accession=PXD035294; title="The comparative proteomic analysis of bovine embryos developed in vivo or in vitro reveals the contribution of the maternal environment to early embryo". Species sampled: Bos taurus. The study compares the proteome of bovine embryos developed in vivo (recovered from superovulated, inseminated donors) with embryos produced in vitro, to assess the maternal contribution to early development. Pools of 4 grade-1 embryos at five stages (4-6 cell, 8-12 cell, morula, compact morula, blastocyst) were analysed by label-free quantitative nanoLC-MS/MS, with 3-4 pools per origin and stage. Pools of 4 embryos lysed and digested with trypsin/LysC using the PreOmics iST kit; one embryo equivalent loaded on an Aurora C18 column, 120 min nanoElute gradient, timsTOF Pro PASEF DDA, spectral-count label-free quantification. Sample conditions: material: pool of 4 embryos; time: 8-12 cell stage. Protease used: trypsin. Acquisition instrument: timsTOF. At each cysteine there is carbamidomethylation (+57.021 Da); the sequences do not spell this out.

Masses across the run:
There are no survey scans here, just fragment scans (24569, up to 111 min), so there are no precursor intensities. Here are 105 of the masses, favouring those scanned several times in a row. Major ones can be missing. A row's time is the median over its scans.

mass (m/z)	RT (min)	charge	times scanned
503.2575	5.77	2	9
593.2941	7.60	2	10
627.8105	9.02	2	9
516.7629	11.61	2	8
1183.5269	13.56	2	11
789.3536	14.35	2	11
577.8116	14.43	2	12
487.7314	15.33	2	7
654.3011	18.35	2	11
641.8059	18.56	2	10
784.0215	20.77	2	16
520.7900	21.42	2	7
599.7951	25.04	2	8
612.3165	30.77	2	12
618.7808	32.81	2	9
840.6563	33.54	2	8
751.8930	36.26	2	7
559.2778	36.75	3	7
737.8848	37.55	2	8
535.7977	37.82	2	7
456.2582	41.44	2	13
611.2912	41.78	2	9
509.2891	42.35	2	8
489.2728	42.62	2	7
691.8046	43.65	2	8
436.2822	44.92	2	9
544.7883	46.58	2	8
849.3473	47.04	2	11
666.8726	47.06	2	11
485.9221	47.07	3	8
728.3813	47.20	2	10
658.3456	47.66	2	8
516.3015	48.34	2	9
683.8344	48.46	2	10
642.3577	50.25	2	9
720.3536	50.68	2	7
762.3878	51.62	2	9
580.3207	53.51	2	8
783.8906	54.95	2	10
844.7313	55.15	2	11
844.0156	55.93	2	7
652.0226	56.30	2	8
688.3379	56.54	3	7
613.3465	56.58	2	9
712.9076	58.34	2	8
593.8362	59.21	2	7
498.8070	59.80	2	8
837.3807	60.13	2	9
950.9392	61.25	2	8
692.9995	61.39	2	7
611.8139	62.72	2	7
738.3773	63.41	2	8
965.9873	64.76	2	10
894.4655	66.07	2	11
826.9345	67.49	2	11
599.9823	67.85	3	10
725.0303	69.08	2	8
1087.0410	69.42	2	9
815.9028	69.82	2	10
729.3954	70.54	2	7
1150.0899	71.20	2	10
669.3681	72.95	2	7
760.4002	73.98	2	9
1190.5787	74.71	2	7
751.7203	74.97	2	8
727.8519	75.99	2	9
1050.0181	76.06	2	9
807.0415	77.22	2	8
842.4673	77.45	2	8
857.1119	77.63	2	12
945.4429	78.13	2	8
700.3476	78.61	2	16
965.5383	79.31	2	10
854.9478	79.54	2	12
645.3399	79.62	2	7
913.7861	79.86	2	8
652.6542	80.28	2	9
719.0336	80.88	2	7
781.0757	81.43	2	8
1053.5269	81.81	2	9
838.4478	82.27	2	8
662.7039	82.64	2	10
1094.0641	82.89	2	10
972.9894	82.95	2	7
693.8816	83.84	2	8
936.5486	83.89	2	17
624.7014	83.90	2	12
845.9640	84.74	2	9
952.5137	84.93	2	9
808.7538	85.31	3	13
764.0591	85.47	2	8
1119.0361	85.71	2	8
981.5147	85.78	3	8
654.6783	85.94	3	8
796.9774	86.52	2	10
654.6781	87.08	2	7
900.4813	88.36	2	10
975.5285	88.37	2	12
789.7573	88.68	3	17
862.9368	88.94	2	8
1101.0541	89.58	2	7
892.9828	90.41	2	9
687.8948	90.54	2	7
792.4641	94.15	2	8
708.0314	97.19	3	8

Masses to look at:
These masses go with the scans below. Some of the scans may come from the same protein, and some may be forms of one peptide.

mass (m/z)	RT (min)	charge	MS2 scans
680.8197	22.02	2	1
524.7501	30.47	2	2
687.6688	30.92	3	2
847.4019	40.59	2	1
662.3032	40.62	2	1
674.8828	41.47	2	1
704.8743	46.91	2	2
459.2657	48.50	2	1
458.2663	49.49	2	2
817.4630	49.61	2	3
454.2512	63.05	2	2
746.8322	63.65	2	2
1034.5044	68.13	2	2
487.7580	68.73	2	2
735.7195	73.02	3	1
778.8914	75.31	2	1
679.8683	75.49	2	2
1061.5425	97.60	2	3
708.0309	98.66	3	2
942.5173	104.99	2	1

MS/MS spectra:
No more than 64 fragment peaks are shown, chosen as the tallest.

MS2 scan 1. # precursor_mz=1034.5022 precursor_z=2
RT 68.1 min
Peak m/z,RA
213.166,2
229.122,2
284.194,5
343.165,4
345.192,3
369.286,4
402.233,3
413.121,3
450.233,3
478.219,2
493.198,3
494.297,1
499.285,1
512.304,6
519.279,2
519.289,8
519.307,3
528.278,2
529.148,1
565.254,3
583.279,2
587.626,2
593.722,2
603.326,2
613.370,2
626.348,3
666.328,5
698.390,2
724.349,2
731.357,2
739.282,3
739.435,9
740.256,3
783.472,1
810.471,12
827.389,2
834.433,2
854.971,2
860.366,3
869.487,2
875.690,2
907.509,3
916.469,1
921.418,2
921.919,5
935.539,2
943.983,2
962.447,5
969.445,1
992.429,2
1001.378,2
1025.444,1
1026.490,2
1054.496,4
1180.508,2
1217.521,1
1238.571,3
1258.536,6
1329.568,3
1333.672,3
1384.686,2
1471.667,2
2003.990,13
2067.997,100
Matched peaks: y5 = 519.289; y6 = 666.328; y10 = 1054.496; y12 = 1258.536; y13 = 1329.568; y18^2 = 921.418; b3 = 284.194; b5 = 512.304; b7 = 739.435; b8 = 810.471; y19-17^2 = 969.445; b5-18 = 494.297; b14-18 = 1384.686; parent = 2067.997; y18^2 iso1 = 921.919
Call: IIGLDQVAGM(ox)SETAM(ox)PGAFK
Confidence: 90%
From: Myosin-9 (MYH9, F1MQ37)

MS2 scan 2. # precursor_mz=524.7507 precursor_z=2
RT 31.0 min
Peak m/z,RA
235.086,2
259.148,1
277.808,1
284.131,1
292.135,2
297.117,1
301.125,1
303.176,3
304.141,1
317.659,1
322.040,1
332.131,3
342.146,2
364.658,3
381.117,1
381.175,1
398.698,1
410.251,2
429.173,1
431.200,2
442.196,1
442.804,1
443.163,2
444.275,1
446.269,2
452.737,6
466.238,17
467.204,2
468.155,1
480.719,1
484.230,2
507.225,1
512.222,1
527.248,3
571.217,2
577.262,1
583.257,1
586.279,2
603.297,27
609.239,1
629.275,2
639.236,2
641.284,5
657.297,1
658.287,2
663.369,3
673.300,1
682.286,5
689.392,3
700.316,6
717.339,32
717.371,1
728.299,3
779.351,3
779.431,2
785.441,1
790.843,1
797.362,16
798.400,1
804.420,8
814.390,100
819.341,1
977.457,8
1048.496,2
Matched peaks: y2 = 303.176; y3 = 466.238; y4 = 603.297; y5 = 717.339; y6 = 814.390; y7 = 977.457; b5 = 583.257; b5^2 = 292.135; y5-17 = 700.316; y6-17 = 797.362; y7-17^2 = 480.719; b4-17 = 429.173; b6-18^2 = 364.658; parent = 1048.496; int HY = 301.125; int YPNH = 512.222
Call: AYPNHYQR
Confidence: 99%
From: Zona pellucida sperm-binding protein 2 (ZP2, Q9BH10)

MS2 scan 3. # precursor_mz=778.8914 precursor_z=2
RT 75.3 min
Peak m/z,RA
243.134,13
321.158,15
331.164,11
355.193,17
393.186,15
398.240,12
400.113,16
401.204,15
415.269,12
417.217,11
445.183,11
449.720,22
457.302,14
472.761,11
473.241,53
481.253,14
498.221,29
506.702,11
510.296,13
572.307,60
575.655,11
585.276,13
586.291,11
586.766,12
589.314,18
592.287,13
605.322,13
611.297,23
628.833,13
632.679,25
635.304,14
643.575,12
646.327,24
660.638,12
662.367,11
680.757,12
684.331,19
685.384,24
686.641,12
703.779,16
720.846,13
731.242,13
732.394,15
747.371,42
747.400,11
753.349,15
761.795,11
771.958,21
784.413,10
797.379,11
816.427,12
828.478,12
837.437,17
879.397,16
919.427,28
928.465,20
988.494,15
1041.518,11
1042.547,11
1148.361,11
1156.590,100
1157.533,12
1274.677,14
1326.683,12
Matched peaks: y3 = 473.241; y4 = 572.307; y5 = 685.384; y7 = 928.465; y9 = 1156.590; y11 = 1326.683; b4 = 401.204; b5-18 = 498.221; b6-18 = 611.297
Call: ETGIDLENIVYYK
Confidence: 99%
From: [F-actin]-monooxygenase MICAL2 (MICAL2, F1MF74)

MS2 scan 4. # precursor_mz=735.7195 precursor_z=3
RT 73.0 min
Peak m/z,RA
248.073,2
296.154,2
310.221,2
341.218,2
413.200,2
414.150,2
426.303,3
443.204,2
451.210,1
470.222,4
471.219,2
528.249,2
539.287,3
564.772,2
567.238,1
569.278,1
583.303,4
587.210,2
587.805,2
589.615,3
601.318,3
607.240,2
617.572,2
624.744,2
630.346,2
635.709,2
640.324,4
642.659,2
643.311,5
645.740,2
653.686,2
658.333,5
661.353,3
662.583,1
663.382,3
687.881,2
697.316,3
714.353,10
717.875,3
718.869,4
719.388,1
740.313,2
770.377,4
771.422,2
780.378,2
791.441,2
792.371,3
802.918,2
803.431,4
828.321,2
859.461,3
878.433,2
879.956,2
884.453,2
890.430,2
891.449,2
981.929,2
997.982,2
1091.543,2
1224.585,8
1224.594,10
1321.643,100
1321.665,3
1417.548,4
Matched peaks: y5 = 643.311; y6 = 714.353; y8 = 884.453; y12 = 1224.594; y13 = 1321.643; y14^2 = 717.875; y16^2 = 802.918; y17^2 = 859.461; b6 = 601.318; b7 = 658.333; b8 = 771.422; y6-17 = 697.316; b4-18 = 413.200; b5-18 = 470.222; b6-18 = 583.303; b7-18 = 640.324; a7 = 630.346; int GLGI = 341.218
Call: DLTTGLGILPPGGEAVATETHR
Confidence: 90%
From: Oviduct-specific glycoprotein (OVGP1, Q28042)

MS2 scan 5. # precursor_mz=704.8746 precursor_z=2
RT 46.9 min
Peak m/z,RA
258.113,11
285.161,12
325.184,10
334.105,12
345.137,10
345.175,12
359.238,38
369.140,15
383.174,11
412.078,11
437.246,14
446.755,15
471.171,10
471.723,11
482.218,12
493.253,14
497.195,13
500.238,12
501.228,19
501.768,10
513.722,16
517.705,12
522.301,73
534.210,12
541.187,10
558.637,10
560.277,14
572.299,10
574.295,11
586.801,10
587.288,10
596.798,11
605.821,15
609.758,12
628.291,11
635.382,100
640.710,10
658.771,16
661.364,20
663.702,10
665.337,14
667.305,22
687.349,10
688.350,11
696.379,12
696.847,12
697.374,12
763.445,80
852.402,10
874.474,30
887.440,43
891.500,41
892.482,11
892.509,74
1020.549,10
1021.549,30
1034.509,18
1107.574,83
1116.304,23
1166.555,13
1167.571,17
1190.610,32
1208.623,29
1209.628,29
Matched peaks: y3 = 359.238; y4 = 522.301; y5 = 635.382; y6 = 763.445; y7 = 891.500; y8 = 1020.549; y9 = 1107.574; y10 = 1208.623; y11^2 = 661.364; b8 = 887.440; y7-17 = 874.474; y8-18^2 = 501.768; y10-18 = 1190.610; b5-18 = 500.238; b6-18 = 628.291; int SEQ = 345.137; y10 iso1 = 1209.628
Call: SLTSEQQIYAIR
Confidence: 99%
From: Lysophospholipid acyltransferase 5 (LPCAT3, G8JL05)

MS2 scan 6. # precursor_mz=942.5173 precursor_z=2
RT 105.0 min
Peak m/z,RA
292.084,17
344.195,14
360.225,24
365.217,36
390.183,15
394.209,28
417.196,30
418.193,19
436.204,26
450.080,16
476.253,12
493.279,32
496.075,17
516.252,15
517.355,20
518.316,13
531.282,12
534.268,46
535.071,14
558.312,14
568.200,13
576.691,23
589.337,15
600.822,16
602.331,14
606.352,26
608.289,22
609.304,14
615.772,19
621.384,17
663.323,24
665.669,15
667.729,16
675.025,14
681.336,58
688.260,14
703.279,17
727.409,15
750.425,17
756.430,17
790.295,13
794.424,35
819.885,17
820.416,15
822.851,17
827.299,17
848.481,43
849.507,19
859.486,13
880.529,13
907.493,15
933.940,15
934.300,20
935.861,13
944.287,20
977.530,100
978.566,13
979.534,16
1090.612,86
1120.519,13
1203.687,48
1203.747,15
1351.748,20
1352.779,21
Matched peaks: y3 = 365.217; y4 = 493.279; y5 = 606.352; y7 = 848.481; y8 = 977.530; y9 = 1090.612; y10 = 1203.687; b4 = 534.268; b5 = 681.336; b6 = 794.424; b7 = 907.493; y4-17 = 476.253; y5-17 = 589.337; b3-18 = 417.196; b4-18 = 516.252; b5-18 = 663.323; int VFL = 360.225; int FVF = 394.209
Call: WTFVFLLEELLQAFK
Confidence: 99%
From: Oviduct-specific glycoprotein (OVGP1, Q28042)

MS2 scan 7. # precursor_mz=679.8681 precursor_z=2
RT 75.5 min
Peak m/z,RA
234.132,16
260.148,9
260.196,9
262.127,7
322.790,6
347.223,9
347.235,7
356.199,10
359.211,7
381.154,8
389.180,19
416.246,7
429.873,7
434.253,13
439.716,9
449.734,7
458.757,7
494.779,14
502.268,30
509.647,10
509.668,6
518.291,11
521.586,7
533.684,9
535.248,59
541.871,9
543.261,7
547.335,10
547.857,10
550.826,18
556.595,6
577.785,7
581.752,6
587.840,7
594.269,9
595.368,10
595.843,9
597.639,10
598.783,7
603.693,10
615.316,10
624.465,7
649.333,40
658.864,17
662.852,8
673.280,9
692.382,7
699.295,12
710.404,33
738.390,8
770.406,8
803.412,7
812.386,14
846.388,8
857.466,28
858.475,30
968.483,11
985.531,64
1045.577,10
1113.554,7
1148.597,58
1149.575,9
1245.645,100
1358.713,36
Matched peaks: y2 = 260.196; y3 = 347.223; y4 = 434.253; y5 = 547.335; y6 = 710.404; y7 = 857.466; y8 = 985.531; y9 = 1148.597; y10 = 1245.645; b4 = 502.268; b5 = 649.333; b6 = 812.386; y4-18 = 416.246; y6-18 = 692.382; b3-18 = 356.199; int PYQ = 389.180; y7 iso1 = 858.475
Call: LPYQFYLSSLK
Confidence: 99%
From: Zona pellucida sperm-binding protein 2 (ZP2, Q9BH10)

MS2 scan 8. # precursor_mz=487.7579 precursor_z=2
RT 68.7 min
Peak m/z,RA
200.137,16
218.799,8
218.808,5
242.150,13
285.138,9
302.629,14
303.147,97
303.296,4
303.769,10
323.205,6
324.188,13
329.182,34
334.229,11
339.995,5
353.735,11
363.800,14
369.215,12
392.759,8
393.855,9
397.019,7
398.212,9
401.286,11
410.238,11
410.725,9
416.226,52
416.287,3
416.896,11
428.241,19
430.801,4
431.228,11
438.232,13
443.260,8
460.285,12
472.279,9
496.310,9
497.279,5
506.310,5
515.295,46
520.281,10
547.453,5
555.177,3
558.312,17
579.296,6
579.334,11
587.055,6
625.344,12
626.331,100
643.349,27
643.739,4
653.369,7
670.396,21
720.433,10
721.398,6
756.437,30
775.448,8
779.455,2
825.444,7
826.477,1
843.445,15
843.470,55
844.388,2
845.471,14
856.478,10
Matched peaks: y2 = 303.147; y3 = 416.226; y4 = 515.295; y5 = 643.349; y6 = 756.437; y7 = 843.470; y5-17 = 626.331; int IQ = 242.150; int SIQ = 329.182
Call: MSIQVLFH
Confidence: 99%
From: Zona pellucida sperm-binding protein 2 (ZP2, Q9BH10)

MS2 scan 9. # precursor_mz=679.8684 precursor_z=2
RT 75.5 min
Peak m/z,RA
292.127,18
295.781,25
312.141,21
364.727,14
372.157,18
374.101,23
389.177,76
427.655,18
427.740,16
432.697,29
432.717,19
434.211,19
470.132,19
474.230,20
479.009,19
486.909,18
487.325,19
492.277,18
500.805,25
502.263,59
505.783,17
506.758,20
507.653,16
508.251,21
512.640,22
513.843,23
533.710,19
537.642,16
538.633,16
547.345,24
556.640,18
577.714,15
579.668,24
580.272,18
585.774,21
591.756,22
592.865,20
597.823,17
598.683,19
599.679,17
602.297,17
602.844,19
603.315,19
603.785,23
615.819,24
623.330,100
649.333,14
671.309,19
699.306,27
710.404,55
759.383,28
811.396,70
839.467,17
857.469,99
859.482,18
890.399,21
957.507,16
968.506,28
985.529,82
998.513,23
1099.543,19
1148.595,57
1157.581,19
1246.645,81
Same precursor as scan 7 and at about the same time. The peaks in common include that scan's b4, b5, y5, y6, y7, y8 and y9.
Matched peaks: y5 = 547.345; y6 = 710.404; y7 = 857.469; y8 = 985.529; y9 = 1148.595; y10^2 = 623.330; b4 = 502.263; b5 = 649.333; b9 = 1099.543; y7-18 = 839.467; y8-17 = 968.506; int PYQFY = 699.306
Call: LPYQFYLSSLK
Confidence: 99%
From: Zona pellucida sperm-binding protein 2 (ZP2, Q9BH10)

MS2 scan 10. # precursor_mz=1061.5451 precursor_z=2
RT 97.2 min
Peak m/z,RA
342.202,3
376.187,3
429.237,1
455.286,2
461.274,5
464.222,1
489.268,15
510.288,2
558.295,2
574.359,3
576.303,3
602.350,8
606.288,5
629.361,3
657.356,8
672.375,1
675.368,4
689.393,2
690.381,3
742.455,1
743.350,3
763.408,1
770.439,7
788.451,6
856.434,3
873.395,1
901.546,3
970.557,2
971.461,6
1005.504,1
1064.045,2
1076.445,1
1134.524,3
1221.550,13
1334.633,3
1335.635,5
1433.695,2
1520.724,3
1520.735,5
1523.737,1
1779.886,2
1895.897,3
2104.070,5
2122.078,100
Matched peaks: y5 = 606.288; y6 = 743.350; y7 = 856.434; y8 = 971.461; y9 = 1134.524; y10 = 1221.550; y11 = 1334.633; y12 = 1433.695; y13 = 1520.735; y16 = 1895.897; b3 = 342.202; b4 = 489.268; b5 = 602.350; b6 = 689.393; b7 = 788.451; b8 = 901.546; b7-18 = 770.439; b9-18 = 970.557; a4 = 461.274; a5 = 574.359; parent = 2122.078; int LDF = 376.187; y11 iso1 = 1335.635
Call: LLDFISVLSYDLHGSWEK
Confidence: 99%
From: Oviduct-specific glycoprotein (OVGP1, Q28042)

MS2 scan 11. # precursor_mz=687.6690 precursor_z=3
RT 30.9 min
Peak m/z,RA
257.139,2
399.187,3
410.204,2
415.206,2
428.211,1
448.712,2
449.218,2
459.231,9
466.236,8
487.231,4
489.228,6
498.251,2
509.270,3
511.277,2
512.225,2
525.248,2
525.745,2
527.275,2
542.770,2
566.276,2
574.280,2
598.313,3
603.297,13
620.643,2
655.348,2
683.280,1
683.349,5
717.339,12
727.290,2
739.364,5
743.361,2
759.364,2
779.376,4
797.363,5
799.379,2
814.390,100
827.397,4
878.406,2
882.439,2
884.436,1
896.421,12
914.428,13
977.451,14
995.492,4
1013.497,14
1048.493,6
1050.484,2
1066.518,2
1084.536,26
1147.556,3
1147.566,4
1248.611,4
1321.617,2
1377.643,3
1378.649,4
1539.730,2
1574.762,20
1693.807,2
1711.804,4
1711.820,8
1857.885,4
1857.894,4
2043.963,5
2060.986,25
Against scan 2, this peptide measures about 1012.50 Da heavier. Recurring here: that scan's y3, y4, y5, y6 and y7.
Matched peaks: y3 = 466.236; y4 = 603.297; y5 = 717.339; y6 = 814.390; y7 = 977.451; y7^2 = 489.228; y8 = 1048.493; y9 = 1147.566; y9^2 = 574.280; y11 = 1321.617; y12 = 1378.649; y13^2 = 739.364; y14 = 1574.762; y15 = 1711.820; b4 = 487.231; b6 = 683.349; b8 = 827.397; b9 = 914.428; b10 = 1013.497; b11 = 1084.536; b11^2 = 542.770; y3-17 = 449.218; y6-17 = 797.363; y6-17^2 = 399.187; y14-17^2 = 779.376; y15-18 = 1693.807; b5-18 = 566.276; b9-18 = 896.421; b9-18^2 = 448.712; b10-18 = 995.492; b10-18^2 = 498.251; b11-18 = 1066.518; a4 = 459.231; a6 = 655.348; parent = 2060.986; int PVGSS = 428.211; int YPNH = 512.225
Call: TTFHPVGSSVAYPNHYQR
Confidence: 99%
From: Zona pellucida sperm-binding protein 2 (ZP2, Q9BH10)

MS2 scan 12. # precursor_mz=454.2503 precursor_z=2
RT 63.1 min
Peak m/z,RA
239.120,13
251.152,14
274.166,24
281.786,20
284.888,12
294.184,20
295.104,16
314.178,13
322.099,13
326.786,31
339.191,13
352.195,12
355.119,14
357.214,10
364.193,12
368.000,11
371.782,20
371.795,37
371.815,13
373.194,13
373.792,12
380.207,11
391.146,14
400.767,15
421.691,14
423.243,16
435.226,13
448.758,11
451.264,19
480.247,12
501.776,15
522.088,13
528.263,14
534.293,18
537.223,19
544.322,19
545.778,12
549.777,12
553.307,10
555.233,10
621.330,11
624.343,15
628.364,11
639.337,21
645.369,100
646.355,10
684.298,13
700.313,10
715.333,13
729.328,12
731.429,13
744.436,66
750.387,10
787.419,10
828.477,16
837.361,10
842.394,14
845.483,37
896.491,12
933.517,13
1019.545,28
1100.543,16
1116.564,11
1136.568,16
Matched peaks: -
Call: unknown

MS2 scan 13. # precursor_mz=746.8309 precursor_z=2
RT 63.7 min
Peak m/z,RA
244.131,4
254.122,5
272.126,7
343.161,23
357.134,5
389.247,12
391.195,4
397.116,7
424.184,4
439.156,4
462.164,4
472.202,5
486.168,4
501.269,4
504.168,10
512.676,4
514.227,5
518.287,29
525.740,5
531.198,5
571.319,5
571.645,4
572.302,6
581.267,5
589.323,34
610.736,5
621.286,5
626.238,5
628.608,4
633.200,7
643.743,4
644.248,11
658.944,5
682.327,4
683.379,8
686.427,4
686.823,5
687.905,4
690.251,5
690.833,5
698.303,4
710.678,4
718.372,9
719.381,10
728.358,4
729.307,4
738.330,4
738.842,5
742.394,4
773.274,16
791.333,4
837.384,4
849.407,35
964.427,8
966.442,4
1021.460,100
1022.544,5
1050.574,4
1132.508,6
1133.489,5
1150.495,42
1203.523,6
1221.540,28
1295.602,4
Matched peaks: y3 = 389.247; y4 = 518.287; y5 = 589.323; y6 = 718.372; y7 = 849.407; y8 = 964.427; y9 = 1021.460; y10 = 1150.495; y11 = 1221.540; b3 = 272.126; b4 = 343.161; b5 = 472.202; b7 = 644.248; y4-17 = 501.269; y5-18 = 571.319; y5-17 = 572.302; y10-18 = 1132.508; y10-17 = 1133.489; y11-18 = 1203.523; b7-18 = 626.238; a3 = 244.131; parent-17^2 = 738.330
Call: (ac)-ASAAEGDMEAELTR
Confidence: 99%
From: Lysophospholipid acyltransferase 5 (LPCAT3, G8JL05)

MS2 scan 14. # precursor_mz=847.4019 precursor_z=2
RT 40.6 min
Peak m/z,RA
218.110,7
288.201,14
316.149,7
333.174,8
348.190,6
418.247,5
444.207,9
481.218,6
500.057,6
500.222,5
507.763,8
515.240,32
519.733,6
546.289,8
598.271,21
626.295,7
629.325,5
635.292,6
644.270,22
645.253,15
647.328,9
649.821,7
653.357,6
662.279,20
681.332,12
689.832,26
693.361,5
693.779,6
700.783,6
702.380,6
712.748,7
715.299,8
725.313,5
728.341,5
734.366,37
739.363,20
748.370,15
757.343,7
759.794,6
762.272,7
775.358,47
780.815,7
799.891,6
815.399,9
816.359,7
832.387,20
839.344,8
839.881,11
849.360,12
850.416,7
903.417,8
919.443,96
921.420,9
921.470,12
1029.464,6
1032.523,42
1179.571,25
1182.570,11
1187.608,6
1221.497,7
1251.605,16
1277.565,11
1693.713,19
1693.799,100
Matched peaks: y2 = 288.201; y4 = 546.289; y5 = 647.328; y6 = 734.366; y8 = 919.443; y9 = 1032.523; y10 = 1179.571; y12^2 = 689.832; y13^2 = 739.363; b3 = 316.149; b4 = 444.207; b5 = 515.240; b6 = 662.279; b7 = 775.358; b8 = 832.387; b12 = 1277.565; y5-18 = 629.325; y9-18^2 = 507.763; y12-17^2 = 681.332; b6-18 = 644.270; b6-17 = 645.253; b7-18 = 757.343; b10-18 = 1029.464; parent-64^2 = 815.399; parent = 1693.799
Call: SEVQAM(ox)LGQSTEELR
Confidence: 99%
From: Apolipoprotein E (APOE, Q03247)

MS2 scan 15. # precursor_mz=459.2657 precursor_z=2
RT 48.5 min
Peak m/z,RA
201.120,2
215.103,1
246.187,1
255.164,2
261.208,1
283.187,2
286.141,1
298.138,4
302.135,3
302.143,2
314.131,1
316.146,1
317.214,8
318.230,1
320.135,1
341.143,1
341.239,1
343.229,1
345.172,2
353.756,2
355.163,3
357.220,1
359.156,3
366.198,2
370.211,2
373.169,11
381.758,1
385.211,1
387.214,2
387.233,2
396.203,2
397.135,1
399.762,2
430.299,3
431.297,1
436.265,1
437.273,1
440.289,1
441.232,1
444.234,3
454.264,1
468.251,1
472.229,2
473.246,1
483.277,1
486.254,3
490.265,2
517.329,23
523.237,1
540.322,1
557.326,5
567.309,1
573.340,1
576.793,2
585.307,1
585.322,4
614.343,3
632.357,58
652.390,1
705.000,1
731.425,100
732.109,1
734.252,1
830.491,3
Matched peaks: y3 = 317.214; y4 = 430.299; y5 = 517.329; y6 = 632.357; y7 = 731.425; y8 = 830.491; y6-18 = 614.343; int SL = 201.120; int VD = 215.103; int DSL-18 = 298.138; int VDS = 302.135; int DSL = 316.146; int DSLG = 373.169
Call: SVVDSLGLK
Confidence: 99%
From: Zona pellucida sperm-binding protein 2 (ZP2, Q9BH10)

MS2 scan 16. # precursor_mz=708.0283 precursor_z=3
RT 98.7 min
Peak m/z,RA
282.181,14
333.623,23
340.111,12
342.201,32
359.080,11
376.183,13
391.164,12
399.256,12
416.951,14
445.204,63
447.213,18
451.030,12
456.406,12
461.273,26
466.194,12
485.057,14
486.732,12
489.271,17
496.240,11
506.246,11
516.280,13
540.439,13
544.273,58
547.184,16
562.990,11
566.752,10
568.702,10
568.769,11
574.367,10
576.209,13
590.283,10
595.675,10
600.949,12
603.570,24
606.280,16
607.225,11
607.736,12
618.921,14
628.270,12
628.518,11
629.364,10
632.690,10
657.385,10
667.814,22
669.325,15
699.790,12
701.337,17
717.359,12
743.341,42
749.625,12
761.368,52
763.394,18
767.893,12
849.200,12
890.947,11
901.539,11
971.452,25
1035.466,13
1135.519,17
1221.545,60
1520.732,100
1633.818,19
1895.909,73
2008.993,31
The same neutral mass as scan 10, at another charge. Shared peaks include that scan's b4, b8, y5, y6, y8, y10, y13 and y16.
Matched peaks: y5 = 606.280; y6 = 743.341; y8 = 971.452; y10 = 1221.545; y11^2 = 667.814; y12^2 = 717.359; y13 = 1520.732; y14 = 1633.818; y15^2 = 890.947; y16 = 1895.909; y17 = 2008.993; b3 = 342.201; b4 = 489.271; b8 = 901.539; y3-17 = 445.204; a4 = 461.273; int LDF = 376.183
Call: LLDFISVLSYDLHGSWEK
Confidence: 99%
From: Oviduct-specific glycoprotein (OVGP1, Q28042)

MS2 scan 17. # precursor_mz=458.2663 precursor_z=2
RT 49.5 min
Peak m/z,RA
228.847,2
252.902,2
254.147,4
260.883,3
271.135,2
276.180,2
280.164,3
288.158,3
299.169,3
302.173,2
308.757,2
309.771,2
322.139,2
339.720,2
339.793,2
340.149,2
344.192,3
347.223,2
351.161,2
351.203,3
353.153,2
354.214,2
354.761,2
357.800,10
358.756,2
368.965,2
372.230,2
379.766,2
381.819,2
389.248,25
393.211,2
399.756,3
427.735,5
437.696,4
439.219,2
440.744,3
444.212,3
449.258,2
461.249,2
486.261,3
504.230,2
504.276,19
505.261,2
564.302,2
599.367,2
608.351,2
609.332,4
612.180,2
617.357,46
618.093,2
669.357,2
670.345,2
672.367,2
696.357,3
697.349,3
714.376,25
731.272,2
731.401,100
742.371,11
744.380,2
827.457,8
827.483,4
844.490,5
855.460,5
Matched peaks: y3 = 389.248; y4 = 504.276; y5 = 617.357; y6 = 731.401; y7 = 844.490; b3 = 299.169; y4-18 = 486.261; y6-17 = 714.376; y7-17 = 827.457; parent-18^2 = 449.258
Call: ALNLDTLR
Confidence: 99%
From: Zona pellucida sperm-binding protein 2 (ZP2, Q9BH10)

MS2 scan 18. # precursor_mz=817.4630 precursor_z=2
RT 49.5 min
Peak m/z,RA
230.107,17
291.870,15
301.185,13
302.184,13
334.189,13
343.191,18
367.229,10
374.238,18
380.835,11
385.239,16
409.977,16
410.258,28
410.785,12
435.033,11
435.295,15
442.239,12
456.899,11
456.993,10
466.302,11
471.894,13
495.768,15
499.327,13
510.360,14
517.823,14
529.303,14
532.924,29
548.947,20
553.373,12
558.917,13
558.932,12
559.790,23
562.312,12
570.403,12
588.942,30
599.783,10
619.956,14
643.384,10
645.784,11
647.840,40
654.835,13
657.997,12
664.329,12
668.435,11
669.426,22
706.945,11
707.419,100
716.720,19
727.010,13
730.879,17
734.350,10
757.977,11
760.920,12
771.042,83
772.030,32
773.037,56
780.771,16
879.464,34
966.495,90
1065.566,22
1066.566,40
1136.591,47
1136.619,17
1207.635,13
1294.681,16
Matched peaks: y3 = 374.238; y6 = 707.419; y8 = 879.464; y9 = 966.495; y10 = 1065.566; y11 = 1136.619; y12 = 1207.635; y13 = 1294.681; y13^2 = 647.840; y15^2 = 760.920; b7 = 668.435; int PHV = 334.189
Call: LLLSAAVSGDPHVVQK
Confidence: 99%
From: Oviduct-specific glycoprotein (OVGP1, Q28042)

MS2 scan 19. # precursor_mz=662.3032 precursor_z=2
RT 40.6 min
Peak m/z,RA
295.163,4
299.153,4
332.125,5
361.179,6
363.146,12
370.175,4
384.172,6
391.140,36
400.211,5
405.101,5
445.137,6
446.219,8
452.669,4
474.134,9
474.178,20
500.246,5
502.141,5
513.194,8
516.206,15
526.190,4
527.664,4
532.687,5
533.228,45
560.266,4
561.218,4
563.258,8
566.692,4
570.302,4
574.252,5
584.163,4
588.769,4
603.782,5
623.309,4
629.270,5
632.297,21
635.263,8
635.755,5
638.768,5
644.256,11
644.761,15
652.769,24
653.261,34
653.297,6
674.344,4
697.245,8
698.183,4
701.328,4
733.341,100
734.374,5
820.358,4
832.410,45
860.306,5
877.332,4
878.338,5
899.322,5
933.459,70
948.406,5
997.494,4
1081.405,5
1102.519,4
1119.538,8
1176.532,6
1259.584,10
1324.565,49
Matched peaks: y3 = 361.179; y5 = 533.228; y6 = 632.297; y7 = 733.341; y8 = 832.410; y9 = 933.459; y10 = 1119.538; y10^2 = 560.266; b3 = 391.140; y5-17 = 516.206; y10-17 = 1102.519; b4-18 = 474.178; a3 = 363.146; parent-18^2 = 653.297
Call: M(ox)GWTVTVGDGER
Confidence: 99%
From: Zona pellucida sperm-binding protein 2 (ZP2, Q9BH10)

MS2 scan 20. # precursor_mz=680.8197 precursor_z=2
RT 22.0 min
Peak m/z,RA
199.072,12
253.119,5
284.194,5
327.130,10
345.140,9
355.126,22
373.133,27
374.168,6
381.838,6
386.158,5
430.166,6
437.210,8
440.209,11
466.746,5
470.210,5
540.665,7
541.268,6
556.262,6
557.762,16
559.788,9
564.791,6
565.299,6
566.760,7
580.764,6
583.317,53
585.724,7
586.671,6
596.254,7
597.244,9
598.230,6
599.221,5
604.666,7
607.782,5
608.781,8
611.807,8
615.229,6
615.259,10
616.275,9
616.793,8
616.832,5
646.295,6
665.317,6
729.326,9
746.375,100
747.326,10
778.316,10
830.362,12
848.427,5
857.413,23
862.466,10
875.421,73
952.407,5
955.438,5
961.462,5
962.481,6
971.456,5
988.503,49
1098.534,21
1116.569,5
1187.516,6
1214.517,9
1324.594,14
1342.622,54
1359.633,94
Matched peaks: y5 = 583.317; y6 = 746.375; y7 = 875.421; y8 = 988.503; y9 = 1116.569; b3 = 373.133; b5 = 615.259; b6 = 778.316; b10 = 1214.517; y5-18 = 565.299; y7-18 = 857.413; y9-18 = 1098.534; y10-17^2 = 607.782; b3-18 = 355.126; b5-18 = 597.244; b5-17 = 598.230; a3 = 345.140; int EYH = 430.166; int HEGL = 437.210
Call: EDQIEYHEGLK
Confidence: 99%
From: Dedicator of cytokinesis 11 (DOCK11, A0AAA9SFY1)

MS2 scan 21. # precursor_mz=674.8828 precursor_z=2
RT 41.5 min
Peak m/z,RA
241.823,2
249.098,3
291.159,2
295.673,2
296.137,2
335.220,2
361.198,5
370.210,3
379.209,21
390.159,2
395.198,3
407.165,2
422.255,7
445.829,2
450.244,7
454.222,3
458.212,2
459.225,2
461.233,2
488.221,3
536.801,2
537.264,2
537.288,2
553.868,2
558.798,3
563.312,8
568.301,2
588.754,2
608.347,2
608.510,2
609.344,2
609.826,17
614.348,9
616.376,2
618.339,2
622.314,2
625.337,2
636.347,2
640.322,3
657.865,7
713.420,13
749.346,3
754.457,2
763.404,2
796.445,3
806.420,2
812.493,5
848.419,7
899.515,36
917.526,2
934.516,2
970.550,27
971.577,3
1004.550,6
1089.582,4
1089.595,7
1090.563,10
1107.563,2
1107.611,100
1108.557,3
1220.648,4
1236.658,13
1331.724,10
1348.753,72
Matched peaks: -
Call: no reliable match

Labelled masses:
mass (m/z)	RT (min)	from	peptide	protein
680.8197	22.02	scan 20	EDQIEYHEGLK	DOCK11
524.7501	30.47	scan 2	AYPNHYQR	ZP2
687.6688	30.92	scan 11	TTFHPVGSSVAYPNHYQR	ZP2
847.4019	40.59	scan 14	SEVQAM(ox)LGQSTEELR	APOE
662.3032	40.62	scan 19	M(ox)GWTVTVGDGER	ZP2
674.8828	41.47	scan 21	not assigned	-
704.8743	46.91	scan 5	SLTSEQQIYAIR	LPCAT3
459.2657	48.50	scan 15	SVVDSLGLK	ZP2
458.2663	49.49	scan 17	ALNLDTLR	ZP2
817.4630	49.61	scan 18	LLLSAAVSGDPHVVQK	OVGP1
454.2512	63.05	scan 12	not assigned	-
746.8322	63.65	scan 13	(ac)-ASAAEGDMEAELTR	LPCAT3
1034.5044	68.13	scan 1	IIGLDQVAGM(ox)SETAM(ox)PGAFK	MYH9
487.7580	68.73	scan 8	MSIQVLFH	ZP2
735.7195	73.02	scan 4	DLTTGLGILPPGGEAVATETHR	OVGP1
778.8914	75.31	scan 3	ETGIDLENIVYYK	MICAL2
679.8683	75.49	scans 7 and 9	LPYQFYLSSLK	ZP2
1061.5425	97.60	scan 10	LLDFISVLSYDLHGSWEK	OVGP1
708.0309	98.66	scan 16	LLDFISVLSYDLHGSWEK	OVGP1
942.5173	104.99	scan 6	WTFVFLLEELLQAFK	OVGP1

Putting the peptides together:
- Scans 2, 7, 8, 9, 11, 15, 17 and 19: 7 peptides of Zona pellucida sperm-binding protein 2 (ZP2, Q9BH10). These scans cover residues 72-80, 177-188, 211-218, 325-335, 385-392 and 570-587 of its 713 residues.
- Scans 4, 6, 10, 16 and 18: 4 peptides of Oviduct-specific glycoprotein (OVGP1, Q28042). These scans cover residues 151-165, 176-191, 201-218 and 413-434 of its 537 residues.
- Scans 5 and 13: 2 peptides of Lysophospholipid acyltransferase 5 (LPCAT3, G8JL05). These scans cover residues 2-15 and 166-177 of its 485 residues.